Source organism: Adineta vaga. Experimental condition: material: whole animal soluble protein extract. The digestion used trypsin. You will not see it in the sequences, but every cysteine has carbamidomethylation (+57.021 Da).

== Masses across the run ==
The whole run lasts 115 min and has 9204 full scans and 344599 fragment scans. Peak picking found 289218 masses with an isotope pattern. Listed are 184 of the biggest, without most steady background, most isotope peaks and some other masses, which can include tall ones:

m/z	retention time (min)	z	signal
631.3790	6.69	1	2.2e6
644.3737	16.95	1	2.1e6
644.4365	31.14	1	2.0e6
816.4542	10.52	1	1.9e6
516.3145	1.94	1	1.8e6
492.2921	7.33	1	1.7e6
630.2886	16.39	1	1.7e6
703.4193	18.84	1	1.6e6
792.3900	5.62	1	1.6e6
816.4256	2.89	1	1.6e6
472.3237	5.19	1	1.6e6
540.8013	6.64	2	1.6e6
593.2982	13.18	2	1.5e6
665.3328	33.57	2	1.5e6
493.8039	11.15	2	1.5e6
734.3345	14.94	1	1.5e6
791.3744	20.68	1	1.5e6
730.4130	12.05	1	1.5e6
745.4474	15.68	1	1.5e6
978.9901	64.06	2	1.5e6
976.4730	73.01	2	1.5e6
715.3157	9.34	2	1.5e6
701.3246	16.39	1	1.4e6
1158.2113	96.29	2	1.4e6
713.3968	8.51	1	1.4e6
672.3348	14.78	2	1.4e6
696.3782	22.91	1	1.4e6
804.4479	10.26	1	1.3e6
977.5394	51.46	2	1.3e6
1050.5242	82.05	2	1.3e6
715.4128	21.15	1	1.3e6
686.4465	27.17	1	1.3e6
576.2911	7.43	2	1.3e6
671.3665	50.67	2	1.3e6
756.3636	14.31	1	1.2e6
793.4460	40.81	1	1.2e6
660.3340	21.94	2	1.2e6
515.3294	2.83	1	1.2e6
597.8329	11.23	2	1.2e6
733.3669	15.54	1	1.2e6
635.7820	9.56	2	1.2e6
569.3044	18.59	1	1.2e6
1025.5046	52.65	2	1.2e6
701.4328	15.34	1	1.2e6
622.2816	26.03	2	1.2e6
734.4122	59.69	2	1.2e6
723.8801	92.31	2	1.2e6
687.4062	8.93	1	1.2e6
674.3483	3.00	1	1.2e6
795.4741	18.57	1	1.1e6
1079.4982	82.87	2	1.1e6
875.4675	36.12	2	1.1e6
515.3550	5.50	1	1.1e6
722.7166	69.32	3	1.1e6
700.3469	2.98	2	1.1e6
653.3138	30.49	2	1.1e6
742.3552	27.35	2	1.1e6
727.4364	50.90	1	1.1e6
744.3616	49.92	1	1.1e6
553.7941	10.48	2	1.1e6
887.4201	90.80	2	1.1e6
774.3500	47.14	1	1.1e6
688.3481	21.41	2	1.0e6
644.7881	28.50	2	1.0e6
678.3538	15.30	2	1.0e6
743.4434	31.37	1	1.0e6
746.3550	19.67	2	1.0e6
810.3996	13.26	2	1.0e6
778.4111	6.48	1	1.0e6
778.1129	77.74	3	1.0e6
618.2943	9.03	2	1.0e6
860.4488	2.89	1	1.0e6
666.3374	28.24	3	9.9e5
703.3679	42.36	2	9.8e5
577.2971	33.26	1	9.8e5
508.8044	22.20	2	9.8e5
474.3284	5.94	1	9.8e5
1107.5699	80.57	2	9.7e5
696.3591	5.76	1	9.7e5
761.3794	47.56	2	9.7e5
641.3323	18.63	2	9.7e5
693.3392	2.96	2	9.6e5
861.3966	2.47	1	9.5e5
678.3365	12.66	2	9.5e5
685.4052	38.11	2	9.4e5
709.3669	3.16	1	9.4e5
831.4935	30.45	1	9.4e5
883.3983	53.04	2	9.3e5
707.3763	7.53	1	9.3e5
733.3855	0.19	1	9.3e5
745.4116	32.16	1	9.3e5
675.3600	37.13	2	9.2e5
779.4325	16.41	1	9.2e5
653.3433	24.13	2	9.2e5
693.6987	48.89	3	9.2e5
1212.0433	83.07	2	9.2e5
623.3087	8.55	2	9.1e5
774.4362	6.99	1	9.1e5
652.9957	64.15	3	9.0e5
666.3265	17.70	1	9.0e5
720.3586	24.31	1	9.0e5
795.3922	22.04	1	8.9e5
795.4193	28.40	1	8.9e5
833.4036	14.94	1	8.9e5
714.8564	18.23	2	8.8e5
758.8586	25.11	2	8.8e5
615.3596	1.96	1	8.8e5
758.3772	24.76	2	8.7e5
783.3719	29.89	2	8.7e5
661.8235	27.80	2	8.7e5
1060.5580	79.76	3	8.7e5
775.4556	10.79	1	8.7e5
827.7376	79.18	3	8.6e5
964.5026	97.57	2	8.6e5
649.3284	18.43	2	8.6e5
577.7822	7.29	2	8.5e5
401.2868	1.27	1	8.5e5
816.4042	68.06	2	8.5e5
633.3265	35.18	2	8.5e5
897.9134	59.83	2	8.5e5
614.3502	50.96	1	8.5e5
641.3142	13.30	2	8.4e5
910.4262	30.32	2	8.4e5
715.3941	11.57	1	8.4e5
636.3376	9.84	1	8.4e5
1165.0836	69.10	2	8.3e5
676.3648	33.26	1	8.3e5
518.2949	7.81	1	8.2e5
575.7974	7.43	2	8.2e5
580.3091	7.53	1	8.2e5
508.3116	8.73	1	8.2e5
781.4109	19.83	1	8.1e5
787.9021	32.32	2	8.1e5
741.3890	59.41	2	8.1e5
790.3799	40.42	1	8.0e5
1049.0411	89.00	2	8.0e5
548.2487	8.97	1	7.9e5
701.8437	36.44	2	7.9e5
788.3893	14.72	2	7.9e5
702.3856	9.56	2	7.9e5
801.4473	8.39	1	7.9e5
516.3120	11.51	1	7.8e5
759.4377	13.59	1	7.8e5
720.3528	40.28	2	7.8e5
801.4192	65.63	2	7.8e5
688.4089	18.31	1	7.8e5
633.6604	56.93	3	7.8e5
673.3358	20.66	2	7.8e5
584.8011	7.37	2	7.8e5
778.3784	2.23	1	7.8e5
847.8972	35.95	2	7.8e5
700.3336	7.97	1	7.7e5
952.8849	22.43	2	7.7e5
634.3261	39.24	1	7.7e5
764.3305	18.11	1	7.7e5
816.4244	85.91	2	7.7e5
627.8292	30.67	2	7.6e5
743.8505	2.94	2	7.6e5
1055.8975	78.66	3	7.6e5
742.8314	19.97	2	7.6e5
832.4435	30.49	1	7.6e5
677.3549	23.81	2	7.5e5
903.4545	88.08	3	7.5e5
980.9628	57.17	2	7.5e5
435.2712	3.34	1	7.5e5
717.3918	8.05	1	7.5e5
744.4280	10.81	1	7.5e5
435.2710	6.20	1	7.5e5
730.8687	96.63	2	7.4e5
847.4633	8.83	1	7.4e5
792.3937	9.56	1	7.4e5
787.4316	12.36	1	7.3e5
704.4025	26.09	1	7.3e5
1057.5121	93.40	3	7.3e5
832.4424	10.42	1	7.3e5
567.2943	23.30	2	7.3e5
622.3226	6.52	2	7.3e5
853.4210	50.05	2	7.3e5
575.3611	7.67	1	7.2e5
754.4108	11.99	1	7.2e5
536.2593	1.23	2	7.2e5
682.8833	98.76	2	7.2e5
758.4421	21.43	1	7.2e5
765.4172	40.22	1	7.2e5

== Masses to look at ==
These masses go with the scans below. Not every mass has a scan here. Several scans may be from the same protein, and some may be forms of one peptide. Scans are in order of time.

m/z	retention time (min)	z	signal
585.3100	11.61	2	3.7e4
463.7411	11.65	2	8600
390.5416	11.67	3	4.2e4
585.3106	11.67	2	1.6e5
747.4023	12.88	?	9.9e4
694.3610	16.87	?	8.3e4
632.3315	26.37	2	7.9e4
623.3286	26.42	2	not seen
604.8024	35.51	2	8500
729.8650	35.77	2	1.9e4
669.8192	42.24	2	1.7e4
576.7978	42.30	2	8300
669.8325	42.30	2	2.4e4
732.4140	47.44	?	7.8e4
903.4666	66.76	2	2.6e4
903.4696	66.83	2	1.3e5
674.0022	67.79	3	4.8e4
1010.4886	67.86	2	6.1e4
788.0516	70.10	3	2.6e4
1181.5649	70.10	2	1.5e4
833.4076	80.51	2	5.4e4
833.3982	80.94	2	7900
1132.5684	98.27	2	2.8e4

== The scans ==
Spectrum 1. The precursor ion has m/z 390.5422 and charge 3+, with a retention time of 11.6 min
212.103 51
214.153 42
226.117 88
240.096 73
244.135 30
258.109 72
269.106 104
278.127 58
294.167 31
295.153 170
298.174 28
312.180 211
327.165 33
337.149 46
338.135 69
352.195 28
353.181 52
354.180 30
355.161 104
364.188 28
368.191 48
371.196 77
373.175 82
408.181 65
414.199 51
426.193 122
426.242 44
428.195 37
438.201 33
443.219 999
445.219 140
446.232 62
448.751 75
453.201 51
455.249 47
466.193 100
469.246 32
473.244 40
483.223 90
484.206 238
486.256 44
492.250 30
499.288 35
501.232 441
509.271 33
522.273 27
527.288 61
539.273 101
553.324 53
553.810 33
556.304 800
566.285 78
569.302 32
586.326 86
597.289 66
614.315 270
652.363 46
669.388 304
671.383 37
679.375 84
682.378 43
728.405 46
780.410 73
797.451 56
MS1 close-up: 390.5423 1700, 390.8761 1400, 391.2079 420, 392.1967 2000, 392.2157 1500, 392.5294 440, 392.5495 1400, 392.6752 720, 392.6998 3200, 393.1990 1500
Ion assignments:
  312.180 y2 +HR
  443.219 y3 +M
  556.304 y4 +L
  669.388 y5 +I
  797.451 y6 +Q
  373.175 b3 +DKE
  501.232 b4 +Q
  614.315 b5 +I
  294.167 y2-H2O
  295.153 y2-NH3
  426.193 y3-NH3
  539.273 y4-NH3
  652.363 y5-NH3
  226.117 b2-H2O
  355.161 b3-H2O
  483.223 b4-H2O
  484.206 b4-NH3
  597.289 b5-NH3
  240.096 internal-EQ-H2O
  258.109 internal-EQ
  269.106 internal-MH
  353.181 internal-EQI-H2O
  371.196 internal-EQI
  499.288 internal-KEQI
Call: DKEQILMHR
Reliability: almost certain, 99%
Alternatives: -
Protein: Peptidase M20 dimerisation domain-containing protein (XAT740_LOCUS49855, A0A816C1W4, Adineta ricciae)

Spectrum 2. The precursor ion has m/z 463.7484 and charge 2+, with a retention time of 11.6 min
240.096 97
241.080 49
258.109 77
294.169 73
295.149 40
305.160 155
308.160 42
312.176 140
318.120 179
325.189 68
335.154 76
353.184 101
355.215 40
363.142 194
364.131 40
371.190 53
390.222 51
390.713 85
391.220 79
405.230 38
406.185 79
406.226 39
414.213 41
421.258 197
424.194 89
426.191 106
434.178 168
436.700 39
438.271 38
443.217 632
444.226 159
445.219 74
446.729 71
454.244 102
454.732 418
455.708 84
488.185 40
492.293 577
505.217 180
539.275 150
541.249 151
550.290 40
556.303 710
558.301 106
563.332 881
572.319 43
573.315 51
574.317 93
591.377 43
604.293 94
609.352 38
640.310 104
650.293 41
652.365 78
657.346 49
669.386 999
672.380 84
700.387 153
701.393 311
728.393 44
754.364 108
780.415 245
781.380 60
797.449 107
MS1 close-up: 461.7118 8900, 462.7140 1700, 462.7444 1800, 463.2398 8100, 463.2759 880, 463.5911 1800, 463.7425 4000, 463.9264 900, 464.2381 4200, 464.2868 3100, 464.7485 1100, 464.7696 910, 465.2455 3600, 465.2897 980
Relative to scan 1, this peptide measures about 243.12 Da lighter. Shared peaks include scan 1's y2, y3, y4, y5 and y6. Shifted by that mass: scan 1's b4 to 258.109 (b2 here), b5 to 371.190 (b3 here).
Ion assignments:
  312.176 y2 +HR
  443.217 y3 +M
  556.303 y4 +L
  669.386 y5 +I
  797.449 y6 +Q
  258.109 b2 +EQ
  371.190 b3 +I
  294.169 y2-H2O
  295.149 y2-NH3
  426.191 y3-NH3
  539.275 y4-NH3
  652.365 y5-NH3
  780.415 y6-NH3
  390.713 y6-NH3++
  240.096 b2-H2O
  241.080 b2-NH3
  353.184 b3-H2O
Call: EQILMHR
Reliability: almost certain, 98%
Alternatives: -
Protein: Peptidase M20 dimerisation domain-containing protein (XAT740_LOCUS49855, A0A816C1W4, Adineta ricciae)

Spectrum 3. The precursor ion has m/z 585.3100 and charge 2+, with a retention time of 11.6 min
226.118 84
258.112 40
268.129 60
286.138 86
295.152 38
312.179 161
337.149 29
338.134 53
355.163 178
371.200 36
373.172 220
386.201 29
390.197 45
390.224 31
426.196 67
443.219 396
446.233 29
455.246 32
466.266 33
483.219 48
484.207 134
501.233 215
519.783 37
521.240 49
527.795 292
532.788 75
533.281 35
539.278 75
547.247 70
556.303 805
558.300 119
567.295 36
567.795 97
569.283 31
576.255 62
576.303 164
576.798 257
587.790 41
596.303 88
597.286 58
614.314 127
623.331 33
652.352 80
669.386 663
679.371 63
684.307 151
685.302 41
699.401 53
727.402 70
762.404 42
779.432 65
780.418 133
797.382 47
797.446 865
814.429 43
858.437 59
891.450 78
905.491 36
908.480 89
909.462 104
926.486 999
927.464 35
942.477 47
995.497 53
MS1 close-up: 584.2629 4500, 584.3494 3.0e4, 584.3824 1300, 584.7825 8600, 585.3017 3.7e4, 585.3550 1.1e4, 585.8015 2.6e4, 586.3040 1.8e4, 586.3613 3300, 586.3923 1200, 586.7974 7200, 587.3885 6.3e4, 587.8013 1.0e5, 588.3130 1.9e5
Same neutral mass as scan 1, in a different charge state and at about the same time. The peaks in common include that scan's b3, b4, b5, y2, y3, y4, y5 and y6.
Ion assignments:
  312.179 y2 +HR
  443.219 y3 +M
  556.303 y4 +L
  669.386 y5 +I
  797.446 y6 +Q
  926.486 y7 +E
  527.795 y8++ +K
  373.172 b3 +DKE
  501.233 b4 +Q
  614.314 b5 +I
  727.402 b6 +L
  858.437 b7 +M
  995.497 b8 +H
  295.152 y2-NH3
  426.196 y3-NH3
  539.278 y4-NH3
  780.418 y6-NH3
  908.480 y7-H2O
  909.462 y7-NH3
  226.118 b2-H2O
  355.163 b3-H2O
  483.219 b4-H2O
  484.207 b4-NH3
  596.303 b5-H2O
  597.286 b5-NH3
  699.401 a6
  576.303 precursor-H2O++
  576.798 precursor-NH3++
  386.201 internal-KEQ
Call: DKEQILMHR
Reliability: almost certain, 99%
Alternatives: -
Protein: Peptidase M20 dimerisation domain-containing protein (XAT740_LOCUS49855, A0A816C1W4, Adineta ricciae)

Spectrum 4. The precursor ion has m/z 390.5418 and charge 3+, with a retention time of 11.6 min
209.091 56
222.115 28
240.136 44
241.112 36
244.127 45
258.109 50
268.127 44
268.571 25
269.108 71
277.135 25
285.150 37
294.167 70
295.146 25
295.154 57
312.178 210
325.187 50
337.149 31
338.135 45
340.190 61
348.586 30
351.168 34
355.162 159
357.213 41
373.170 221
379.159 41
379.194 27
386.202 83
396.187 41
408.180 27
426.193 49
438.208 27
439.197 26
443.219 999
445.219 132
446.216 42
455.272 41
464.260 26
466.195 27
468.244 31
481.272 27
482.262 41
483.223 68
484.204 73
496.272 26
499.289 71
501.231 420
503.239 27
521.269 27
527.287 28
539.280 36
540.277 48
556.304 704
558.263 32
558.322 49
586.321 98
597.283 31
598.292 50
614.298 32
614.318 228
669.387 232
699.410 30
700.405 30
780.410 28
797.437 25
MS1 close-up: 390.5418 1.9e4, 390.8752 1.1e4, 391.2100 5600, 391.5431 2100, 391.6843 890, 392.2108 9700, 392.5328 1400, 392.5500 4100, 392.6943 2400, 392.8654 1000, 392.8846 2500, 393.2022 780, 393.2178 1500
The same precursor as scan 1 and at about the same time. Recurring here: scan 1's b3, b4, b5, y2, y3, y4, y5 and y6.
Ion assignments:
  312.178 y2 +HR
  443.219 y3 +M
  222.115 y3++
  556.304 y4 +L
  669.387 y5 +I
  797.437 y6 +Q
  244.127 b2 +DK
  373.170 b3 +E
  501.231 b4 +Q
  614.318 b5 +I
  294.167 y2-H2O
  295.154 y2-NH3
  426.193 y3-NH3
  539.280 y4-NH3
  780.410 y6-NH3
  355.162 b3-H2O
  483.223 b4-H2O
  484.204 b4-NH3
  597.283 b5-NH3
  586.321 a5
  241.112 internal-MH-CO
  258.109 internal-EQ
  269.108 internal-MH
  386.202 internal-KEQ
  499.289 internal-KEQI
Call: DKEQILMHR
Reliability: almost certain, 99%
Alternatives: -
Protein: Peptidase M20 dimerisation domain-containing protein (XAT740_LOCUS49855, A0A816C1W4, Adineta ricciae)

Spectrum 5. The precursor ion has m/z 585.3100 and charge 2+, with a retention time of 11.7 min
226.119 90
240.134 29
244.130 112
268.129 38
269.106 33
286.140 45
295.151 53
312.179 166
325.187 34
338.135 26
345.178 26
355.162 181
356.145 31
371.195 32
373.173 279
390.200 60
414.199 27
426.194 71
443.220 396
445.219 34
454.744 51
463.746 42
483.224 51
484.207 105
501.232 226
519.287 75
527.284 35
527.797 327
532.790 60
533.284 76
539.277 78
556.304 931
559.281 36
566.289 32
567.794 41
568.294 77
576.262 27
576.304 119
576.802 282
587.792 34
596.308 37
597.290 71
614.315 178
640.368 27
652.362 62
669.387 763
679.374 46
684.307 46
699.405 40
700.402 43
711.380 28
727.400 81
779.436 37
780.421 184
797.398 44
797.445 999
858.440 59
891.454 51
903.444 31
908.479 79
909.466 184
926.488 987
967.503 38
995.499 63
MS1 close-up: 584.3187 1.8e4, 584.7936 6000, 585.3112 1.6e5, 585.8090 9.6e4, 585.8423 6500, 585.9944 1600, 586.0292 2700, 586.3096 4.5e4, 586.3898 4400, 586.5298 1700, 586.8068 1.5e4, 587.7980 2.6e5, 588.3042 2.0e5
Same precursor as scan 3 and at about the same time. Recurring here: that scan's b8, y2, y3, y4, y5, y6, y7 and y8++.
Ion assignments:
  312.179 y2 +HR
  443.220 y3 +M
  556.304 y4 +L
  669.387 y5 +I
  797.445 y6 +Q
  926.488 y7 +E
  463.746 y7++
  527.797 y8++ +K
  244.130 b2 +DK
  373.173 b3 +E
  501.232 b4 +Q
  614.315 b5 +I
  727.400 b6 +L
  858.440 b7 +M
  995.499 b8 +H
  295.151 y2-NH3
  426.194 y3-NH3
  539.277 y4-NH3
  652.362 y5-NH3
  780.421 y6-NH3
  908.479 y7-H2O
  909.466 y7-NH3
  454.744 y7-H2O++
  519.287 y8-NH3++
  226.119 b2-H2O
  355.162 b3-H2O
  356.145 b3-NH3
  483.224 b4-H2O
  484.207 b4-NH3
  596.308 b5-H2O
  597.290 b5-NH3
  345.178 a3
  699.405 a6
  967.503 a8
  576.304 precursor-H2O++
  576.802 precursor-NH3++
  269.106 internal-MH
  371.195 internal-EQI
Call: DKEQILMHR
Reliability: almost certain, 99%
Alternatives: -
Protein: Peptidase M20 dimerisation domain-containing protein (XAT740_LOCUS49855, A0A816C1W4, Adineta ricciae)

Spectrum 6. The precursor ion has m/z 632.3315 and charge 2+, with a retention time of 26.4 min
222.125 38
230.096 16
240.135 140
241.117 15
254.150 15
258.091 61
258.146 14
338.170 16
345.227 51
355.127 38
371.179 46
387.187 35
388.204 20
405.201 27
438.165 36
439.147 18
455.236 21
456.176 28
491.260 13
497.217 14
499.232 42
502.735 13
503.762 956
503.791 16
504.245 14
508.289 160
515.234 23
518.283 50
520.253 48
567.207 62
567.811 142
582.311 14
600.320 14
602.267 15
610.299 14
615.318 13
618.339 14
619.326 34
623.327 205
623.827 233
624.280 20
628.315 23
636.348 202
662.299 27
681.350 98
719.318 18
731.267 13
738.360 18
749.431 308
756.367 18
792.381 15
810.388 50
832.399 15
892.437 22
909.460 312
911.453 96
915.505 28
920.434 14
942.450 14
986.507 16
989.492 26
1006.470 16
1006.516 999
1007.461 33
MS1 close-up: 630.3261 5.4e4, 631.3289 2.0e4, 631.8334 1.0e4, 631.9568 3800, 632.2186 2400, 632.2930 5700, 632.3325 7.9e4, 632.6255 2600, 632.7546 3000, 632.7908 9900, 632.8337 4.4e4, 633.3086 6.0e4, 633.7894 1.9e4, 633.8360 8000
Ion assignments:
  345.227 y3 +GLR
  508.289 y4 +Y
  636.348 y5 +Q
  749.431 y6 +L
  909.460 y7 +C
  455.236 y7++
  1006.516 y8 +P
  503.762 y8++
  567.811 y9++ +K
  258.146 b2 +EK
  515.234 b4 +PC
  628.315 b5 +L
  756.367 b6 +Q
  491.260 y4-NH3
  619.326 y5-NH3
  892.437 y7-NH3
  989.492 y8-NH3
  240.135 b2-H2O
  241.117 b2-NH3
  338.170 b3-NH3
  497.217 b4-H2O
  610.299 b5-H2O
  738.360 b6-H2O
  600.320 a5
  623.327 precursor-H2O++
  230.096 internal-PC-CO
  258.091 internal-PC
  371.179 internal-PCL
  499.232 internal-PCLQ
  662.299 internal-PCLQY
  719.318 internal-PCLQYG
  623.827 precursor-H2O++ M+1
Call: EKPCLQYGLR
Reliability: almost certain, 99%
Alternatives: -
Protein: Peptidase M20 dimerisation domain-containing protein (XAT740_LOCUS49855, A0A816C1W4, Adineta ricciae)

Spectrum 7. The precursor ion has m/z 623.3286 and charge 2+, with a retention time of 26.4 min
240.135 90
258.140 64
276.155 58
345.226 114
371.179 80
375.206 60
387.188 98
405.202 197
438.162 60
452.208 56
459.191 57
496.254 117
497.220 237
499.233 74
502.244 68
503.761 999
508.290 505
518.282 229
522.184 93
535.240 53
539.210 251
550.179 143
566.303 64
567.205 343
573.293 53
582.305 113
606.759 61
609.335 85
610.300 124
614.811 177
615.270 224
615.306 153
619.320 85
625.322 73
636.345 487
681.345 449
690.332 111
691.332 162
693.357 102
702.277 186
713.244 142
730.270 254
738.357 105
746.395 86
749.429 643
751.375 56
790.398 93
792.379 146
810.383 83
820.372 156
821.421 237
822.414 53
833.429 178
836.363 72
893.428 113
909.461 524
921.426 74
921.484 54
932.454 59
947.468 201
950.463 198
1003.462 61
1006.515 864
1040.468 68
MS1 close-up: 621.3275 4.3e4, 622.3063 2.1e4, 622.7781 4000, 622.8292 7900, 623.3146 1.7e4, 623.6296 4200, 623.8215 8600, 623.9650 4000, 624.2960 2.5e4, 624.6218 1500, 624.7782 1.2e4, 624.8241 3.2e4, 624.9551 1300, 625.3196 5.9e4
Compared with scan 6, this peptide measures about 18.01 Da lighter. The peaks in common include that scan's y3, y4, y5, y6, y7, y8 and y8++. Moved by the same mass: that scan's b2 to 240.135, b4 to 497.220, b5 to 610.300, b6 to 738.357.
Ion assignments:
  345.226 y3 +GLR
  508.290 y4 +Y
  636.345 y5 +Q
  749.429 y6 +L
  909.461 y7 +C
  1006.515 y8 +P
  503.761 y8++
  240.135 b2 +[Glu->pyro-Glu]-EK
  497.220 b4 +PC
  610.300 b5 +L
  738.357 b6 +Q
  619.320 y5-NH3
  582.305 a5
  614.811 precursor-NH3++
  499.233 internal-PCLQ
Call: [Glu->pyro-Glu]-EKPCLQYGLR
Reliability: more likely than not, 70%
Alternatives: -
Protein: Peptidase M20 dimerisation domain-containing protein (XAT740_LOCUS49855, A0A816C1W4, Adineta ricciae), if the peptide is right

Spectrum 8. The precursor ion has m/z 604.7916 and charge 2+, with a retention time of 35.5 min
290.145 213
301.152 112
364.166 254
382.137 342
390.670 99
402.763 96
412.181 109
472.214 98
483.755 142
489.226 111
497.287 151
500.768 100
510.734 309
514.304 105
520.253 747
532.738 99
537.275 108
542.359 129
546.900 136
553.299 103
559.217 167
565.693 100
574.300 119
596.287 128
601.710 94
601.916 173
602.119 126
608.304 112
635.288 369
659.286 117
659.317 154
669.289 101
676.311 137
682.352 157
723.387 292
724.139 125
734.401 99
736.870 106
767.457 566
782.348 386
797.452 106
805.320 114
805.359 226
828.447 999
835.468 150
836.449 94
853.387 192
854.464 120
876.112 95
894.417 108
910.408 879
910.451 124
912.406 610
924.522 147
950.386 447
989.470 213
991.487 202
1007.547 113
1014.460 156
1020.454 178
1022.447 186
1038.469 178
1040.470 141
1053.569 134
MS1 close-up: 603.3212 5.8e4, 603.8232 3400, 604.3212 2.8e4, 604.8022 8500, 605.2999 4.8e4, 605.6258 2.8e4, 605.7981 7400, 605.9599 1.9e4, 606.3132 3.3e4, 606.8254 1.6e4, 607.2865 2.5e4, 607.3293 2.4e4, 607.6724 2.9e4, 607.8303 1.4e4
Ion assignments:
  364.166 y3 +GCK
  520.253 y5 +GV
  635.288 y6 +D
  782.348 y7 +F
  853.387 y8 +A
  910.408 y9 +G
  1038.469 y10 +Q
  574.300 b6
  1020.454 y10-H2O
  510.734 y10-H2O++
  596.287 precursor-NH3++
Call: GIQGAFDGVGCK
Reliability: almost certain, 99%
Alternatives: -
Protein: Peptidase M20 dimerisation domain-containing protein (XAT740_LOCUS49855, A0A816C1W4, Adineta ricciae)

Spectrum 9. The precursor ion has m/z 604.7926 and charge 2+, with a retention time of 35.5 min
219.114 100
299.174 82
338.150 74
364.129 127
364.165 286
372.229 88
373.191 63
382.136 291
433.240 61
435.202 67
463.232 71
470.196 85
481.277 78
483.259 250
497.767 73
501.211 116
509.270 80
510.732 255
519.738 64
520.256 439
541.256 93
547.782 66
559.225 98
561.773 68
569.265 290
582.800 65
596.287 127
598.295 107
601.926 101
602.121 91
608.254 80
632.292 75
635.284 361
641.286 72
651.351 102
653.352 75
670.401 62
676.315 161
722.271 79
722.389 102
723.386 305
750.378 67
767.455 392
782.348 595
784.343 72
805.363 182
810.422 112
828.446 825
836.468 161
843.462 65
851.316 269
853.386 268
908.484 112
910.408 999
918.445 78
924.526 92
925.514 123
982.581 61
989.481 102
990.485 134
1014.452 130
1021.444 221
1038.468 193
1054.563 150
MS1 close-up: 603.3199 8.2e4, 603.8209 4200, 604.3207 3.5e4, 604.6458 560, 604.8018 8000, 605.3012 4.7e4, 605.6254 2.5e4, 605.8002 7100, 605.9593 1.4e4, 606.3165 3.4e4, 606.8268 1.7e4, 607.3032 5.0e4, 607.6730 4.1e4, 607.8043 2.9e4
Same precursor as scan 8 and at about the same time. Shared peaks include that scan's y3, y5, y6, y7, y8, y9 and y10.
Ion assignments:
  364.165 y3 +GCK
  463.232 y4 +V
  520.256 y5 +G
  635.284 y6 +D
  782.348 y7 +F
  853.386 y8 +A
  910.408 y9 +G
  1038.468 y10 +Q
  519.738 y10++
  299.174 b3 +GIQ
  1021.444 y10-NH3
  510.732 y10-H2O++
Call: GIQGAFDGVGCK
Reliability: almost certain, 99%
Alternatives: -
Protein: Peptidase M20 dimerisation domain-containing protein (XAT740_LOCUS49855, A0A816C1W4, Adineta ricciae)

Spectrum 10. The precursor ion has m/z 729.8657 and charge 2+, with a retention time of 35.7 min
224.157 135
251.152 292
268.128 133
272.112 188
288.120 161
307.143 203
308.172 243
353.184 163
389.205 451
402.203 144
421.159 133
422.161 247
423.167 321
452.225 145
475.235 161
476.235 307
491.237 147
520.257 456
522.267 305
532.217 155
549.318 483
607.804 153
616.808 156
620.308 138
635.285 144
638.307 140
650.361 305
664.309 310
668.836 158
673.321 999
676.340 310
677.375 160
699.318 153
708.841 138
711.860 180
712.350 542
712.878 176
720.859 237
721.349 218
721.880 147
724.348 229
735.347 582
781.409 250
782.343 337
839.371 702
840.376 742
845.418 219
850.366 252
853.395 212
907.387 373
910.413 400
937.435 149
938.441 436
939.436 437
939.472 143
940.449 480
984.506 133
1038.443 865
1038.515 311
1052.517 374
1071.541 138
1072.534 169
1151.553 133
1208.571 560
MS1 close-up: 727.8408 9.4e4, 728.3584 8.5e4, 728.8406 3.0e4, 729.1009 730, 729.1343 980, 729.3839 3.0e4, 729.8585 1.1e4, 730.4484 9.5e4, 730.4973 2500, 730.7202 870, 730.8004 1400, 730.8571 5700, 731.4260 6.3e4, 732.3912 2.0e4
Against scan 9, this peptide measures about 250.15 Da heavier. Shared peaks include scan 9's y5, y6, y7, y8 and y9. Moved by the same mass: that scan's b3 to 549.318 (b5 here).
Ion assignments:
  307.143 y2 +CK
  520.257 y5 +GVG
  635.285 y6 +D
  782.343 y7 +F
  853.395 y8 +A
  910.413 y9 +G
  1151.553 y11 +IQ
  1208.571 y12 +G
  673.321 y13++ +H
  251.152 b2 +LH
  308.172 b3 +G
  549.318 b5 +IQ
  677.375 b7 +GA
  939.472 b9 +FD
  664.309 y13-H2O++
  720.859 precursor-H2O++
  721.349 precursor-NH3++
Call: LHGIQGAFDGVGCK
Reliability: almost certain, 99%
Alternatives: -
Protein: Peptidase M20 dimerisation domain-containing protein (XAT740_LOCUS49855, A0A816C1W4, Adineta ricciae)

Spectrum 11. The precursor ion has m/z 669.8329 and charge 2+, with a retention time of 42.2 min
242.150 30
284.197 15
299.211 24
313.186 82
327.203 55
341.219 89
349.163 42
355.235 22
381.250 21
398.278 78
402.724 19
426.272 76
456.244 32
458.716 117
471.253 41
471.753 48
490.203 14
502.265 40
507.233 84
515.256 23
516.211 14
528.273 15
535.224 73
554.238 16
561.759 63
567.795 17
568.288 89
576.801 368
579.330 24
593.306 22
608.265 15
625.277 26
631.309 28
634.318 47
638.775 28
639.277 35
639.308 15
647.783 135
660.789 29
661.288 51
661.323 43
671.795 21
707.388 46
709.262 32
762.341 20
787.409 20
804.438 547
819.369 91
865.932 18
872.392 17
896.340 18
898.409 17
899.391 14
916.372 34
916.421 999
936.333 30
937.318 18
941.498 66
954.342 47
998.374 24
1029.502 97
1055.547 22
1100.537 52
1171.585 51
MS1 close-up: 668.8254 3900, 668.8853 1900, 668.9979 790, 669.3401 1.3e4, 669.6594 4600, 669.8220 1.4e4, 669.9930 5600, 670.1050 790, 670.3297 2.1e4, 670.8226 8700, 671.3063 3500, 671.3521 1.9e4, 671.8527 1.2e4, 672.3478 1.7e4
Ion assignments:
  579.330 y5
  707.388 y6 +Q
  804.438 y7 +P
  402.724 y7++
  941.498 y8 +H
  471.253 y8++
  1055.547 y9 +N
  528.273 y9++
  576.801 y10++ +P
  634.318 y11++ +D
  535.224 b5
  787.409 y7-NH3
  568.288 y10-NH3++
  507.233 a5
  661.323 precursor-NH3++
  242.150 internal-VAA
  349.163 internal-PNH
  471.753 y8++ M+1
Call: ADPNHPQYVAAR
Reliability: almost certain, 99%
Alternatives: -
Protein: Peptidase M20 dimerisation domain-containing protein (XAT740_LOCUS49855, A0A816C1W4, Adineta ricciae)

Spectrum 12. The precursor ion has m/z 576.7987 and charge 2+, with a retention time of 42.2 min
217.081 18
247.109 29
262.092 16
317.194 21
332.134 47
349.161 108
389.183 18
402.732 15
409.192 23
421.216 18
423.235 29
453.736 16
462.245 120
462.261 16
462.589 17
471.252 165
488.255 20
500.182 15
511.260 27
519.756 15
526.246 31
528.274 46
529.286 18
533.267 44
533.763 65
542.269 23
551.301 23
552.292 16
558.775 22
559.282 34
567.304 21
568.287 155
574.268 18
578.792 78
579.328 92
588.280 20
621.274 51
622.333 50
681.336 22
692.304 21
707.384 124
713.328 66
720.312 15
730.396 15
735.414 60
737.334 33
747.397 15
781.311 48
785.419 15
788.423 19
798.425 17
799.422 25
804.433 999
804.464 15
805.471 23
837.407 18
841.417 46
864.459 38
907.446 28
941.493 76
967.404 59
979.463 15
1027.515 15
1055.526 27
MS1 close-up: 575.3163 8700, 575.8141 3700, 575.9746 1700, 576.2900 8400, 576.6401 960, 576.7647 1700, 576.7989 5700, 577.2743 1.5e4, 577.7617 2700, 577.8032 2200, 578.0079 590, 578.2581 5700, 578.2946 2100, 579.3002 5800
Relative to scan 11, the neutral mass is about 186.07 Da lighter. Recurring here: that scan's y5, y6, y7, y8, y8++, y9 and y9++. Moved by the same mass: that scan's b5 to 349.161 (b3 here).
Ion assignments:
  317.194 y3 +AAR
  579.328 y5 +YV
  707.384 y6 +Q
  804.433 y7 +P
  941.493 y8 +H
  471.252 y8++
  1055.526 y9 +N
  528.274 y9++
  349.161 b3 +PNH
  574.268 b5 +PQ
  737.334 b6 +Y
  907.446 b8 +VA
  519.756 y9-NH3++
  332.134 b3-NH3
  720.312 b6-NH3
  568.287 precursor-NH3++
  389.183 internal-PQY
Call: PNHPQYVAAR
Reliability: almost certain, 99%
Alternatives: -
Protein: Peptidase M20 dimerisation domain-containing protein (XAT740_LOCUS49855, A0A816C1W4, Adineta ricciae)

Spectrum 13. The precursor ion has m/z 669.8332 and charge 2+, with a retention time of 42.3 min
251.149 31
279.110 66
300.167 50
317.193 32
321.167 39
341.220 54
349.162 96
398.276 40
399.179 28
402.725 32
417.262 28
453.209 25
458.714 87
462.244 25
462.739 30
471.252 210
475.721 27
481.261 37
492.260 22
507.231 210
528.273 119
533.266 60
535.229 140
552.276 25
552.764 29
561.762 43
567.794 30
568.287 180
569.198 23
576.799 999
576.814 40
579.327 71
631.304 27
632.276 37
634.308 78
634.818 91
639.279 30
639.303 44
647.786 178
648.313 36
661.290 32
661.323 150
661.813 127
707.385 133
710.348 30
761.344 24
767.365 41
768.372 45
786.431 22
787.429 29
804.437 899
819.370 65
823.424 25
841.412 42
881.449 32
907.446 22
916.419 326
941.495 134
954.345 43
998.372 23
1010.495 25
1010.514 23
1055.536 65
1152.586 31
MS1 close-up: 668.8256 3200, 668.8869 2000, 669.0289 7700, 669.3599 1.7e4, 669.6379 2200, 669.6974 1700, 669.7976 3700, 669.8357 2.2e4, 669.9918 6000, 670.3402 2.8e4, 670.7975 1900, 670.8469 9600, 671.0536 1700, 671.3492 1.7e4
Same precursor as scan 11 and at about the same time. Shared peaks include that scan's y7, y7++, y8, y8++, y9, y9++, y10++ and y11++.
Ion assignments:
  317.193 y3 +AAR
  579.327 y5 +YV
  707.385 y6 +Q
  804.437 y7 +P
  402.725 y7++
  941.495 y8 +H
  471.252 y8++
  1055.536 y9 +N
  528.273 y9++
  1152.586 y10 +P
  576.799 y10++
  634.308 y11++ +D
  535.229 b5
  632.276 b6 +P
  300.167 y3-NH3
  462.739 y8-NH3++
  568.287 y10-NH3++
  507.231 a5
  661.323 precursor-NH3++
  349.162 internal-PNH
Call: ADPNHPQYVAAR
Reliability: almost certain, 99%
Alternatives: -
Protein: Peptidase M20 dimerisation domain-containing protein (XAT740_LOCUS49855, A0A816C1W4, Adineta ricciae)

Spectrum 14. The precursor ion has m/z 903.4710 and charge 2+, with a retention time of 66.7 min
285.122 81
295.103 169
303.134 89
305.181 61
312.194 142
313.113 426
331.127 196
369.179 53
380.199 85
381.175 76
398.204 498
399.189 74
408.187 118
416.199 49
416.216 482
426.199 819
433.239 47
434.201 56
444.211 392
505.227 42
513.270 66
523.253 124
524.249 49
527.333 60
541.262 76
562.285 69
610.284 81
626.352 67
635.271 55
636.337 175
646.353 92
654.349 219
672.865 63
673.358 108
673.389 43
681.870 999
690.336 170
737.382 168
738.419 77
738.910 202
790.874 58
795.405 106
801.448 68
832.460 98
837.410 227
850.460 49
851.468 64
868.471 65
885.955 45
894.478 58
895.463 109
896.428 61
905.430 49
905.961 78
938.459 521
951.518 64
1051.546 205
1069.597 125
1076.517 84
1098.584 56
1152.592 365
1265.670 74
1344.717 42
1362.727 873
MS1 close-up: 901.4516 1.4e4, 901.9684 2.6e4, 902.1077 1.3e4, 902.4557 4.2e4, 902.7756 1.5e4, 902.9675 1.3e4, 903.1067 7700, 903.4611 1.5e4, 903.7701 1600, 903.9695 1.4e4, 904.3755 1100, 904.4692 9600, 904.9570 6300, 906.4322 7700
Ion assignments:
  305.181 y3 +TGK
  433.239 y4 +Q
  562.285 y5 +E
  690.336 y6 +Q
  837.410 y7 +F
  938.459 y8 +T
  1051.546 y9 +L
  1152.592 y10 +T
  1265.670 y11 +I
  1362.727 y12 +P
  681.870 y12++
  738.419 y13++ +I
  331.127 b4
  444.211 b5 +I
  541.262 b6 +P
  654.349 b7 +I
  868.471 b9 +TL
  416.216 y4-NH3
  1344.717 y12-H2O
  672.865 y12-H2O++
  673.358 y12-NH3++
  313.113 b4-H2O
  426.199 b5-H2O
  523.253 b6-H2O
  636.337 b7-H2O
  737.382 b8-H2O
  850.460 b9-H2O
  951.518 b10-H2O
  1098.584 b11-H2O
  513.270 a6
  626.352 a7
  894.478 precursor-H2O++
  312.194 internal-PIT
  673.389 internal-PITLTF
Call: EGGSIPITLTFQEQTGK
Reliability: almost certain, 99%
Alternatives: -
Protein: Peptidase M20 dimerisation domain-containing protein (XAT740_LOCUS49855, A0A816C1W4, Adineta ricciae)

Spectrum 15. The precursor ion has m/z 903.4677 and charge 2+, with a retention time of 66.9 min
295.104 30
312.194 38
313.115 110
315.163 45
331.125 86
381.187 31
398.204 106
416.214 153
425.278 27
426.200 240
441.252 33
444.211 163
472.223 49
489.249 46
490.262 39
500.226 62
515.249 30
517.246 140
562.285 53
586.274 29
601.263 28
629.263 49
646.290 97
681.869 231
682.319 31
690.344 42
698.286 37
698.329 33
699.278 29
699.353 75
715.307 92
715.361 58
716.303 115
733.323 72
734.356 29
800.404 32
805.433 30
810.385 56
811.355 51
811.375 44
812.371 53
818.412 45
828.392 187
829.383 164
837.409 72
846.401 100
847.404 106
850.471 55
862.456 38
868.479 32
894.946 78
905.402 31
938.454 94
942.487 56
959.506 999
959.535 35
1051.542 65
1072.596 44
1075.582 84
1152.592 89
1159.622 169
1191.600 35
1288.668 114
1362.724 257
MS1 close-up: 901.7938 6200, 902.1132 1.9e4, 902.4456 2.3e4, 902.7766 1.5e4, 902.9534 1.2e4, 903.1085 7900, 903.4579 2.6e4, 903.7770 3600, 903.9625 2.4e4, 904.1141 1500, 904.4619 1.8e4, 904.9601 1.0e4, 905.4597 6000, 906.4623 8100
Same precursor as scan 14 and at about the same time. The peaks in common include scan 14's y5, y6, y7, y8, y9, y10, y12 and y12++.
Ion assignments:
  562.285 y5
  690.344 y6 +Q
  837.409 y7 +F
  938.454 y8 +T
  1051.542 y9 +L
  1152.592 y10 +T
  1362.724 y12 +PI
  681.869 y12++
  331.125 b4
  444.211 b5 +I
  868.479 b9
  416.214 y4-NH3
  313.115 b4-H2O
  426.200 b5-H2O
  850.471 b9-H2O
  894.946 precursor-NH3++
  312.194 internal-PIT
  425.278 internal-IPIT
Call: EGGSIPITLTFQEQTGK
Reliability: almost certain, 99%
Alternatives: -
Protein: Peptidase M20 dimerisation domain-containing protein (XAT740_LOCUS49855, A0A816C1W4, Adineta ricciae)

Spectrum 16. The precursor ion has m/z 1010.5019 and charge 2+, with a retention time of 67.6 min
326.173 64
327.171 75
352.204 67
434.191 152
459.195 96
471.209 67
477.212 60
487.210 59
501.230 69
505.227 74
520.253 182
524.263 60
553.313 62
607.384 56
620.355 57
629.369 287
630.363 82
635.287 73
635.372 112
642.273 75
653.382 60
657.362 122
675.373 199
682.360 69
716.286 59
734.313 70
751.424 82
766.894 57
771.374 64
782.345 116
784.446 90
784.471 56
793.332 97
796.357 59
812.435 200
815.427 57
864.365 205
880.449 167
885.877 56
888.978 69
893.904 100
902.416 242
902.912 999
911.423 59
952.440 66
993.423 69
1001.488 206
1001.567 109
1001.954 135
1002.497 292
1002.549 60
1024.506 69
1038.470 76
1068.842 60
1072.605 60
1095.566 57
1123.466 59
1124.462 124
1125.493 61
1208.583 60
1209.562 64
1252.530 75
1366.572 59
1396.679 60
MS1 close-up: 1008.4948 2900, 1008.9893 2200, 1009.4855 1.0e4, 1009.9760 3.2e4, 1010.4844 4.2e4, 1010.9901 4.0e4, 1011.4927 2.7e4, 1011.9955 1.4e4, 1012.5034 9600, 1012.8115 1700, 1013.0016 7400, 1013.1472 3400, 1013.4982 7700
Relative to scan 10, this peptide measures about 561.27 Da heavier. Recurring here: scan 10's y5, y6, y7 and y12. Shifted by that mass: scan 10's b2 to 812.435 (b7 here).
Ion assignments:
  520.253 y5
  635.287 y6 +D
  782.345 y7 +F
  1038.470 y10 +QGA
  1208.583 y12 +GI
  880.449 y17++
  675.373 b6
  812.435 b7 +H
  771.374 y15-H2O++
  657.362 b6-H2O
  1001.488 precursor-H2O++
Call: YPSLTLHGIQGAFDGVGCK
Reliability: highly likely, 90%
Alternatives: -
Protein: Peptidase M20 dimerisation domain-containing protein (XAT740_LOCUS49855, A0A816C1W4, Adineta ricciae)

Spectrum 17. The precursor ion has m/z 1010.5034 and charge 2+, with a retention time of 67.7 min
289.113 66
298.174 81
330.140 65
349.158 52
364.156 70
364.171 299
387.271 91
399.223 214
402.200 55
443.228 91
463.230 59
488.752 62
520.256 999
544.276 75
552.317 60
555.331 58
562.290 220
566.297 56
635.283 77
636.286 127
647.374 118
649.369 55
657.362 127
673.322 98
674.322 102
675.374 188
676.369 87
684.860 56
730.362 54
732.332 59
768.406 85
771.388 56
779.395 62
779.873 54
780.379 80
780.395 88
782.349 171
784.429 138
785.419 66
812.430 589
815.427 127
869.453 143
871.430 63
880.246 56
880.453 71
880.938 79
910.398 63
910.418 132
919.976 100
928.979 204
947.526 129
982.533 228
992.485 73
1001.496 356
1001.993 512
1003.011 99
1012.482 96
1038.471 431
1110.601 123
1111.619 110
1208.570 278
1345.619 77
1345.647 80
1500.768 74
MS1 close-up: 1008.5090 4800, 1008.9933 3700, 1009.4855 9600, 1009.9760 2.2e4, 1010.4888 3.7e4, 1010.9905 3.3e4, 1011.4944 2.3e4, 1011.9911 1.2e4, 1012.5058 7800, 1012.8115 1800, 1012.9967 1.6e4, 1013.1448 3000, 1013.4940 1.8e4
Same precursor as scan 16 and at about the same time. Recurring here: that scan's b6, b7, y5, y6, y7, y10, y12 and y17++.
Ion assignments:
  364.171 y3 +GCK
  463.230 y4 +V
  520.256 y5 +G
  635.283 y6 +D
  782.349 y7 +F
  910.418 y9 +GA
  1038.471 y10 +Q
  1208.570 y12 +GI
  1345.619 y13 +H
  673.322 y13++
  780.379 y15++ +TL
  880.453 y17++ +SL
  928.979 y18++ +P
  562.290 b5
  675.374 b6 +L
  812.430 b7 +H
  869.453 b8 +G
  982.533 b9 +I
  1110.601 b10 +Q
  1500.768 b14
  779.395 b15++ +G
  771.388 y15-H2O++
  871.430 y17-H2O++
  919.976 y18-H2O++
  330.140 b3-H2O
  443.228 b4-H2O
  544.276 b5-H2O
  657.362 b6-H2O
  684.860 b13-NH3++
  647.374 a6
  1001.496 precursor-H2O++
  1001.993 precursor-NH3++
  298.174 internal-PSL
  399.223 internal-PSLT
  649.369 internal-PSLTLH
Call: YPSLTLHGIQGAFDGVGCK
Reliability: almost certain, 99%
Alternatives: -
Protein: Peptidase M20 dimerisation domain-containing protein (XAT740_LOCUS49855, A0A816C1W4, Adineta ricciae)

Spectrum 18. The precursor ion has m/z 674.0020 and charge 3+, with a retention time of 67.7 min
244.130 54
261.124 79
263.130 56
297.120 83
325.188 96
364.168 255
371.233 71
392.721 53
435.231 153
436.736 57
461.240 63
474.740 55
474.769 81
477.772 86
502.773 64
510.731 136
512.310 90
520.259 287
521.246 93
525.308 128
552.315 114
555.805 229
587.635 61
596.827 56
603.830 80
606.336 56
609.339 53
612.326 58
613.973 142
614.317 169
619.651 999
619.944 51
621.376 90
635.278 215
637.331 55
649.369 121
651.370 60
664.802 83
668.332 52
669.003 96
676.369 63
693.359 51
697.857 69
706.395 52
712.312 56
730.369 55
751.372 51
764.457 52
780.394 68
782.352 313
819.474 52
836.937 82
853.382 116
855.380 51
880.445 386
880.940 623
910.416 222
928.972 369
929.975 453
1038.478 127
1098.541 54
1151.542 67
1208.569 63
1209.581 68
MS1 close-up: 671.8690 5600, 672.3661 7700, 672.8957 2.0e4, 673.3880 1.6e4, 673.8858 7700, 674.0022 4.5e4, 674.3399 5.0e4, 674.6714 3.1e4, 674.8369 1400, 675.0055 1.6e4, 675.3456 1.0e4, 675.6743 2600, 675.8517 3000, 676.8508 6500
The same neutral mass as scan 16, in a different charge state and at about the same time. Recurring here: that scan's y5, y6, y7, y10, y12 and y17++.
Ion assignments:
  364.168 y3 +GCK
  520.259 y5 +GV
  635.278 y6 +D
  782.352 y7 +F
  853.382 y8 +A
  910.416 y9 +G
  1038.478 y10 +Q
  1151.542 y11 +I
  1208.569 y12 +G
  780.394 y15++ +TLH
  836.937 y16++ +L
  880.445 y17++ +S
  928.972 y18++ +P
  619.651 y18+++
  261.124 b2 +YP
  461.240 b4 +SL
  435.231 b8++
  555.805 b10++ +IQ
  693.359 b13++ +GAF
  510.731 y10-H2O++
  664.802 y13-NH3++
  668.332 precursor-NH3+++
  512.310 internal-PSLTL
  649.369 internal-PSLTLH
  880.940 y17++ M+1
  1209.581 y12 M+1
Call: YPSLTLHGIQGAFDGVGCK
Reliability: almost certain, 99%
Alternatives: -
Protein: Peptidase M20 dimerisation domain-containing protein (XAT740_LOCUS49855, A0A816C1W4, Adineta ricciae)

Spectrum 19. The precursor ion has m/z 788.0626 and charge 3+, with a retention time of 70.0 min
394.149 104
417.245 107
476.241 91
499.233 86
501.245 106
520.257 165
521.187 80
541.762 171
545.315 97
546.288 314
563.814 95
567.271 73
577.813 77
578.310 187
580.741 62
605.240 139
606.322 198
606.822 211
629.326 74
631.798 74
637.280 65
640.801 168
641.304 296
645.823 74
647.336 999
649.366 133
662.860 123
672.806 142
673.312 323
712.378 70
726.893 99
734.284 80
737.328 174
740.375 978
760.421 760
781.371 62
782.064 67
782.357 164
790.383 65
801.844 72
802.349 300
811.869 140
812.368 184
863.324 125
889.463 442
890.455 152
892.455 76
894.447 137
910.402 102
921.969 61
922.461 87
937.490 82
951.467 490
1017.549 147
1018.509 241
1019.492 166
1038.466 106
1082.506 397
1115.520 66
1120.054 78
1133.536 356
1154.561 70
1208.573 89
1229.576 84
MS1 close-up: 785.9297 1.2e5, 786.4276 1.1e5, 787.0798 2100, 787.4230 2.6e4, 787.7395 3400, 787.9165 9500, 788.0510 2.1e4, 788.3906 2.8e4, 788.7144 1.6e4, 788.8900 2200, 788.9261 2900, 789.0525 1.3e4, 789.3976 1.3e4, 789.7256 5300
Relative to scan 17, the neutral mass is about 342.17 Da heavier. Recurring here: that scan's y5, y7, y9, y10, y12 and y13++. Moved by the same mass: scan 17's b6 to 1017.549 (b8 here).
Ion assignments:
  520.257 y5
  782.357 y7 +FD
  910.402 y9 +GA
  1038.466 y10 +Q
  1208.573 y12 +GI
  673.312 y13++ +H
  1017.549 b8
  577.813 b9++ +H
  606.322 b10++ +G
  662.860 b11++ +I
  726.893 b12++ +Q
  921.969 b16++
  1133.536 y11-H2O
  567.271 y11-H2O++
  782.064 precursor-H2O+++
  606.822 b10++ M+1
Call: WRYPSLTLHGIQGAFDGVGCK
Reliability: highly likely, 90%
Alternatives: -
Protein: Peptidase M20 dimerisation domain-containing protein (XAT740_LOCUS49855, A0A816C1W4, Adineta ricciae)

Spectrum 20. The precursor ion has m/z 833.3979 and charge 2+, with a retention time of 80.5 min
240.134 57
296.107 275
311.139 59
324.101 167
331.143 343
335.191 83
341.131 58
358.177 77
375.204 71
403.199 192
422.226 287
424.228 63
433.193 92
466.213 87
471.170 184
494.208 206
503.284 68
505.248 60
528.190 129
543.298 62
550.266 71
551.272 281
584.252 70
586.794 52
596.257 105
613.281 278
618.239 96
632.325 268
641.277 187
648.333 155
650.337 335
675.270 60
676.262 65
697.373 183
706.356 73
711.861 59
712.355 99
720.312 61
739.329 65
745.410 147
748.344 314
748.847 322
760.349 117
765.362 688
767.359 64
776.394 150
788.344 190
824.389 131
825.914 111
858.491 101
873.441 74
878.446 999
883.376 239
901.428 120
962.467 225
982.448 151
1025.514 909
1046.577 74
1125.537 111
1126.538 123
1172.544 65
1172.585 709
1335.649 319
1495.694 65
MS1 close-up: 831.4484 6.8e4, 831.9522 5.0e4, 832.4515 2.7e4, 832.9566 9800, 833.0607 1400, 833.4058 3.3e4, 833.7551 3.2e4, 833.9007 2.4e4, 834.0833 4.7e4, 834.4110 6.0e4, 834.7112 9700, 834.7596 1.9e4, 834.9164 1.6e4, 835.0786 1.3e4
Ion assignments:
  335.191 y3 +STK
  422.226 y4 +S
  551.272 y5 +E
  650.337 y6 +V
  765.362 y7 +D
  878.446 y8 +I
  1025.514 y9 +F
  1172.585 y10 +F
  586.794 y10++
  1335.649 y11 +Y
  1495.694 y12 +C
  748.344 y12++
  331.143 b3 +GIC
  494.208 b4 +Y
  641.277 b5 +F
  788.344 b6 +F
  901.428 b7 +I
  632.325 y6-H2O
  466.213 a4
  613.281 a5
  760.349 a6
  824.389 precursor-H2O++
  296.107 internal-CY-CO
  311.139 internal-YF
  324.101 internal-CY
  471.170 internal-CYF
  584.252 internal-ICYF
  618.239 internal-CYFF
  748.847 y12++ M+1
Call: GICYFFIDVESSTK
Reliability: almost certain, 99%
Alternatives: -
Protein: Peptidase M20 dimerisation domain-containing protein (XAT740_LOCUS49855, A0A816C1W4, Adineta ricciae)

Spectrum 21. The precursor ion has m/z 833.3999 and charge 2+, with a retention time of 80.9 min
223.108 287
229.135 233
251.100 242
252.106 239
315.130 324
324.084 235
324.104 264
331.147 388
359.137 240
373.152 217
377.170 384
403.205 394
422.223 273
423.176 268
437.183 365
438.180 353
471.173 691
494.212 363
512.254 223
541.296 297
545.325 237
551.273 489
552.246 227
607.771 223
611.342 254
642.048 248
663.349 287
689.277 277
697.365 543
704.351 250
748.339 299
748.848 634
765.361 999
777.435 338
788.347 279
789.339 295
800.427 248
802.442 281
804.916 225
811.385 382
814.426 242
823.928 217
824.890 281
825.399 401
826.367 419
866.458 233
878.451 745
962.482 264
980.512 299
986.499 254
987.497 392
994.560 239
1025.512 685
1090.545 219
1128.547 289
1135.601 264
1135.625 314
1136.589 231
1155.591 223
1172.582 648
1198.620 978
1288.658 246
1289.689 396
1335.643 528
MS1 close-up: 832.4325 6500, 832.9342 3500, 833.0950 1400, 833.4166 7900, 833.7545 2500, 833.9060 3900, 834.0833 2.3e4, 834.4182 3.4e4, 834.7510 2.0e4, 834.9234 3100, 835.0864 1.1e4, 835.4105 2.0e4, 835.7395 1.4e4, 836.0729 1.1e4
The same precursor as scan 20 and at about the same time. Recurring here: that scan's y4, y5, y7, y8, y9, y10, y11 and y12++.
Ion assignments:
  422.223 y4
  551.273 y5 +E
  765.361 y7 +DV
  878.451 y8 +I
  1025.512 y9 +F
  1172.582 y10 +F
  1335.643 y11 +Y
  748.339 y12++ +C
  331.147 b3 +GIC
  494.212 b4 +Y
  788.347 b6 +FF
  824.890 precursor-NH3++
  437.183 internal-ICY
  471.173 internal-CYF
Call: GICYFFIDVESSTK
Reliability: almost certain, 99%
Alternatives: -
Protein: Peptidase M20 dimerisation domain-containing protein (XAT740_LOCUS49855, A0A816C1W4, Adineta ricciae)

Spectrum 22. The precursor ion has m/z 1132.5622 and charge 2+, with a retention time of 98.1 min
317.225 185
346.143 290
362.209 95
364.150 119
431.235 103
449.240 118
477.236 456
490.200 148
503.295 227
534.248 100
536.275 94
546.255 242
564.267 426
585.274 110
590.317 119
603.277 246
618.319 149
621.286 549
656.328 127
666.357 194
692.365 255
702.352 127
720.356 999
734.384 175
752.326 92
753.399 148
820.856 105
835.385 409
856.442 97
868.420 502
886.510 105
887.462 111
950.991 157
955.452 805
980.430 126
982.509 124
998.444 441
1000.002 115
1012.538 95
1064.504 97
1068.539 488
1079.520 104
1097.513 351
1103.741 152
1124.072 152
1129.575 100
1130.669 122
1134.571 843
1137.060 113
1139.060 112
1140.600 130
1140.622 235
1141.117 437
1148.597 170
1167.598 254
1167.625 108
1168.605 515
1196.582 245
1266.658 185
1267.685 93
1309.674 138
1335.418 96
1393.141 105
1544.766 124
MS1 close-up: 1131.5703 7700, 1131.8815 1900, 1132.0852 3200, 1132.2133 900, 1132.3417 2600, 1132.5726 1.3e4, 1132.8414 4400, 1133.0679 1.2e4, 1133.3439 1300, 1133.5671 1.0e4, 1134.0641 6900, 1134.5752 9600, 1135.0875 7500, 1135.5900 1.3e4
Ion assignments:
  317.225 y3 +LGK
  503.295 y4 +W
  666.357 y5 +Y
  753.399 y6 +S
  868.420 y7 +D
  955.452 y8 +S
  1068.539 y9 +I
  1167.598 y10 +V
  1266.658 y11 +V
  1544.766 y13 +DY
  950.991 y17++
  364.150 b3 +N[Deamidated]TF
  477.236 b4 +L
  564.267 b5 +S
  621.286 b6 +G
  720.356 b7 +V
  835.385 b8 +D
  998.444 b9 +Y
  1097.513 b10 +V
  1196.582 b11 +V
  1309.674 b12 +I
  346.143 b3-H2O
  546.255 b5-H2O
  603.277 b6-H2O
  702.352 b7-H2O
  980.430 b9-H2O
  1079.520 b10-H2O
  449.240 a4
  536.275 a5
  692.365 a7
  362.209 internal-TFL
Call: N[Deamidated]TFLSGVDYVVISDSYWLGK
Reliability: almost certain, 99%
Alternatives: -
Protein: Peptidase M20 dimerisation domain-containing protein (XAT740_LOCUS49855, A0A816C1W4, Adineta ricciae)

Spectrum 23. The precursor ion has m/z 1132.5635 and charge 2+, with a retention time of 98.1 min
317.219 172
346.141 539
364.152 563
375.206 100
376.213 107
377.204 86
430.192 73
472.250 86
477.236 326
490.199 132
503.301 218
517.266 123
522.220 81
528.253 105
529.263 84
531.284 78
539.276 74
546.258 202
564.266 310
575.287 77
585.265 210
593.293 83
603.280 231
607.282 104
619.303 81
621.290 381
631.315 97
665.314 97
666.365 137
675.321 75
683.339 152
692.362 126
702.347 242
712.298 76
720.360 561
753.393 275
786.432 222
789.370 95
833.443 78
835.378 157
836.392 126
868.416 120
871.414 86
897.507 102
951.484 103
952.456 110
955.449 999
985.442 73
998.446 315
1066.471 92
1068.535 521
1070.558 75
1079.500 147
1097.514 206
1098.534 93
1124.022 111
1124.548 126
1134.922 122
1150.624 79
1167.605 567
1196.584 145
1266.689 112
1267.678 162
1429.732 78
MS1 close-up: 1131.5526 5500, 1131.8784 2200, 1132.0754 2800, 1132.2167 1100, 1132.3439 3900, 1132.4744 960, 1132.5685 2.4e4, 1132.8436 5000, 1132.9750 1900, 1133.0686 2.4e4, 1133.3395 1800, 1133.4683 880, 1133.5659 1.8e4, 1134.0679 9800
The same precursor as scan 22 and at about the same time. Recurring here: scan 22's y3, y4, y5, y6, y7, y8, y9 and y10.
Ion assignments:
  317.219 y3 +LGK
  503.301 y4 +W
  666.365 y5 +Y
  753.393 y6 +S
  868.416 y7 +D
  955.449 y8 +S
  1068.535 y9 +I
  1167.605 y10 +V
  1266.689 y11 +V
  1429.732 y12 +Y
  364.152 b3 +N[Deamidated]TF
  477.236 b4 +L
  564.266 b5 +S
  621.290 b6 +G
  720.360 b7 +V
  835.378 b8 +D
  998.446 b9 +Y
  1097.514 b10 +V
  1196.584 b11 +V
  346.141 b3-H2O
  546.258 b5-H2O
  603.280 b6-H2O
  702.347 b7-H2O
  1079.500 b10-H2O
  593.293 a6
  692.362 a7
Call: N[Deamidated]TFLSGVDYVVISDSYWLGK
Reliability: almost certain, 99%
Alternatives: -
Protein: Peptidase M20 dimerisation domain-containing protein (XAT740_LOCUS49855, A0A816C1W4, Adineta ricciae)

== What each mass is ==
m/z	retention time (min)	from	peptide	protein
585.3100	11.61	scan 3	DKEQILMHR	Peptidase M20 dimerisation domain-containing protein (A0A816C1W4)
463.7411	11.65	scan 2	EQILMHR	Peptidase M20 dimerisation domain-containing protein (A0A816C1W4)
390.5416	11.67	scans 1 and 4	DKEQILMHR	Peptidase M20 dimerisation domain-containing protein (A0A816C1W4)
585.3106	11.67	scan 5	DKEQILMHR	Peptidase M20 dimerisation domain-containing protein (A0A816C1W4)
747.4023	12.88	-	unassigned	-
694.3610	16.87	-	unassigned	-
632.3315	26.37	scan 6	EKPCLQYGLR	Peptidase M20 dimerisation domain-containing protein (A0A816C1W4)
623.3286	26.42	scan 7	[Glu->pyro-Glu]-EKPCLQYGLR (uncertain)	Peptidase M20 dimerisation domain-containing protein (A0A816C1W4), if the peptide is right
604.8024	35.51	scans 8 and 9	GIQGAFDGVGCK	Peptidase M20 dimerisation domain-containing protein (A0A816C1W4)
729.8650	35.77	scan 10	LHGIQGAFDGVGCK	Peptidase M20 dimerisation domain-containing protein (A0A816C1W4)
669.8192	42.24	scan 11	ADPNHPQYVAAR	Peptidase M20 dimerisation domain-containing protein (A0A816C1W4)
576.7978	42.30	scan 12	PNHPQYVAAR	Peptidase M20 dimerisation domain-containing protein (A0A816C1W4)
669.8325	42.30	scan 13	ADPNHPQYVAAR	Peptidase M20 dimerisation domain-containing protein (A0A816C1W4)
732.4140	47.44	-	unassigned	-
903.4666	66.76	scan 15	EGGSIPITLTFQEQTGK	Peptidase M20 dimerisation domain-containing protein (A0A816C1W4)
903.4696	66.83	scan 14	EGGSIPITLTFQEQTGK	Peptidase M20 dimerisation domain-containing protein (A0A816C1W4)
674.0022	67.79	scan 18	YPSLTLHGIQGAFDGVGCK	Peptidase M20 dimerisation domain-containing protein (A0A816C1W4)
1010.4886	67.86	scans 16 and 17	YPSLTLHGIQGAFDGVGCK	Peptidase M20 dimerisation domain-containing protein (A0A816C1W4)
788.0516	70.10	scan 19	WRYPSLTLHGIQGAFDGVGCK	Peptidase M20 dimerisation domain-containing protein (A0A816C1W4)
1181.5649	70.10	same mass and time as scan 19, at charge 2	WRYPSLTLHGIQGAFDGVGCK	Peptidase M20 dimerisation domain-containing protein (A0A816C1W4)
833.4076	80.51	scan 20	GICYFFIDVESSTK	Peptidase M20 dimerisation domain-containing protein (A0A816C1W4)
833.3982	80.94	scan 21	GICYFFIDVESSTK	Peptidase M20 dimerisation domain-containing protein (A0A816C1W4)
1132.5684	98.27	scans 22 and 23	N[Deamidated]TFLSGVDYVVISDSYWLGK	Peptidase M20 dimerisation domain-containing protein (A0A816C1W4)

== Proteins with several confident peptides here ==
- Scans 1, 2, 3, 4, 5, 6, 8, 9, 10, 11, 12, 13, 14, 15, 16, 17, 18, 19, 20, 21, 22 and 23: 12 peptides of Peptidase M20 dimerisation domain-containing protein (XAT740_LOCUS49855, A0A816C1W4, Adineta ricciae). These scans cover residues 185-228, 303-332, 390-401 and 417-433 of its 476 residues. Scan 7 may belong here too.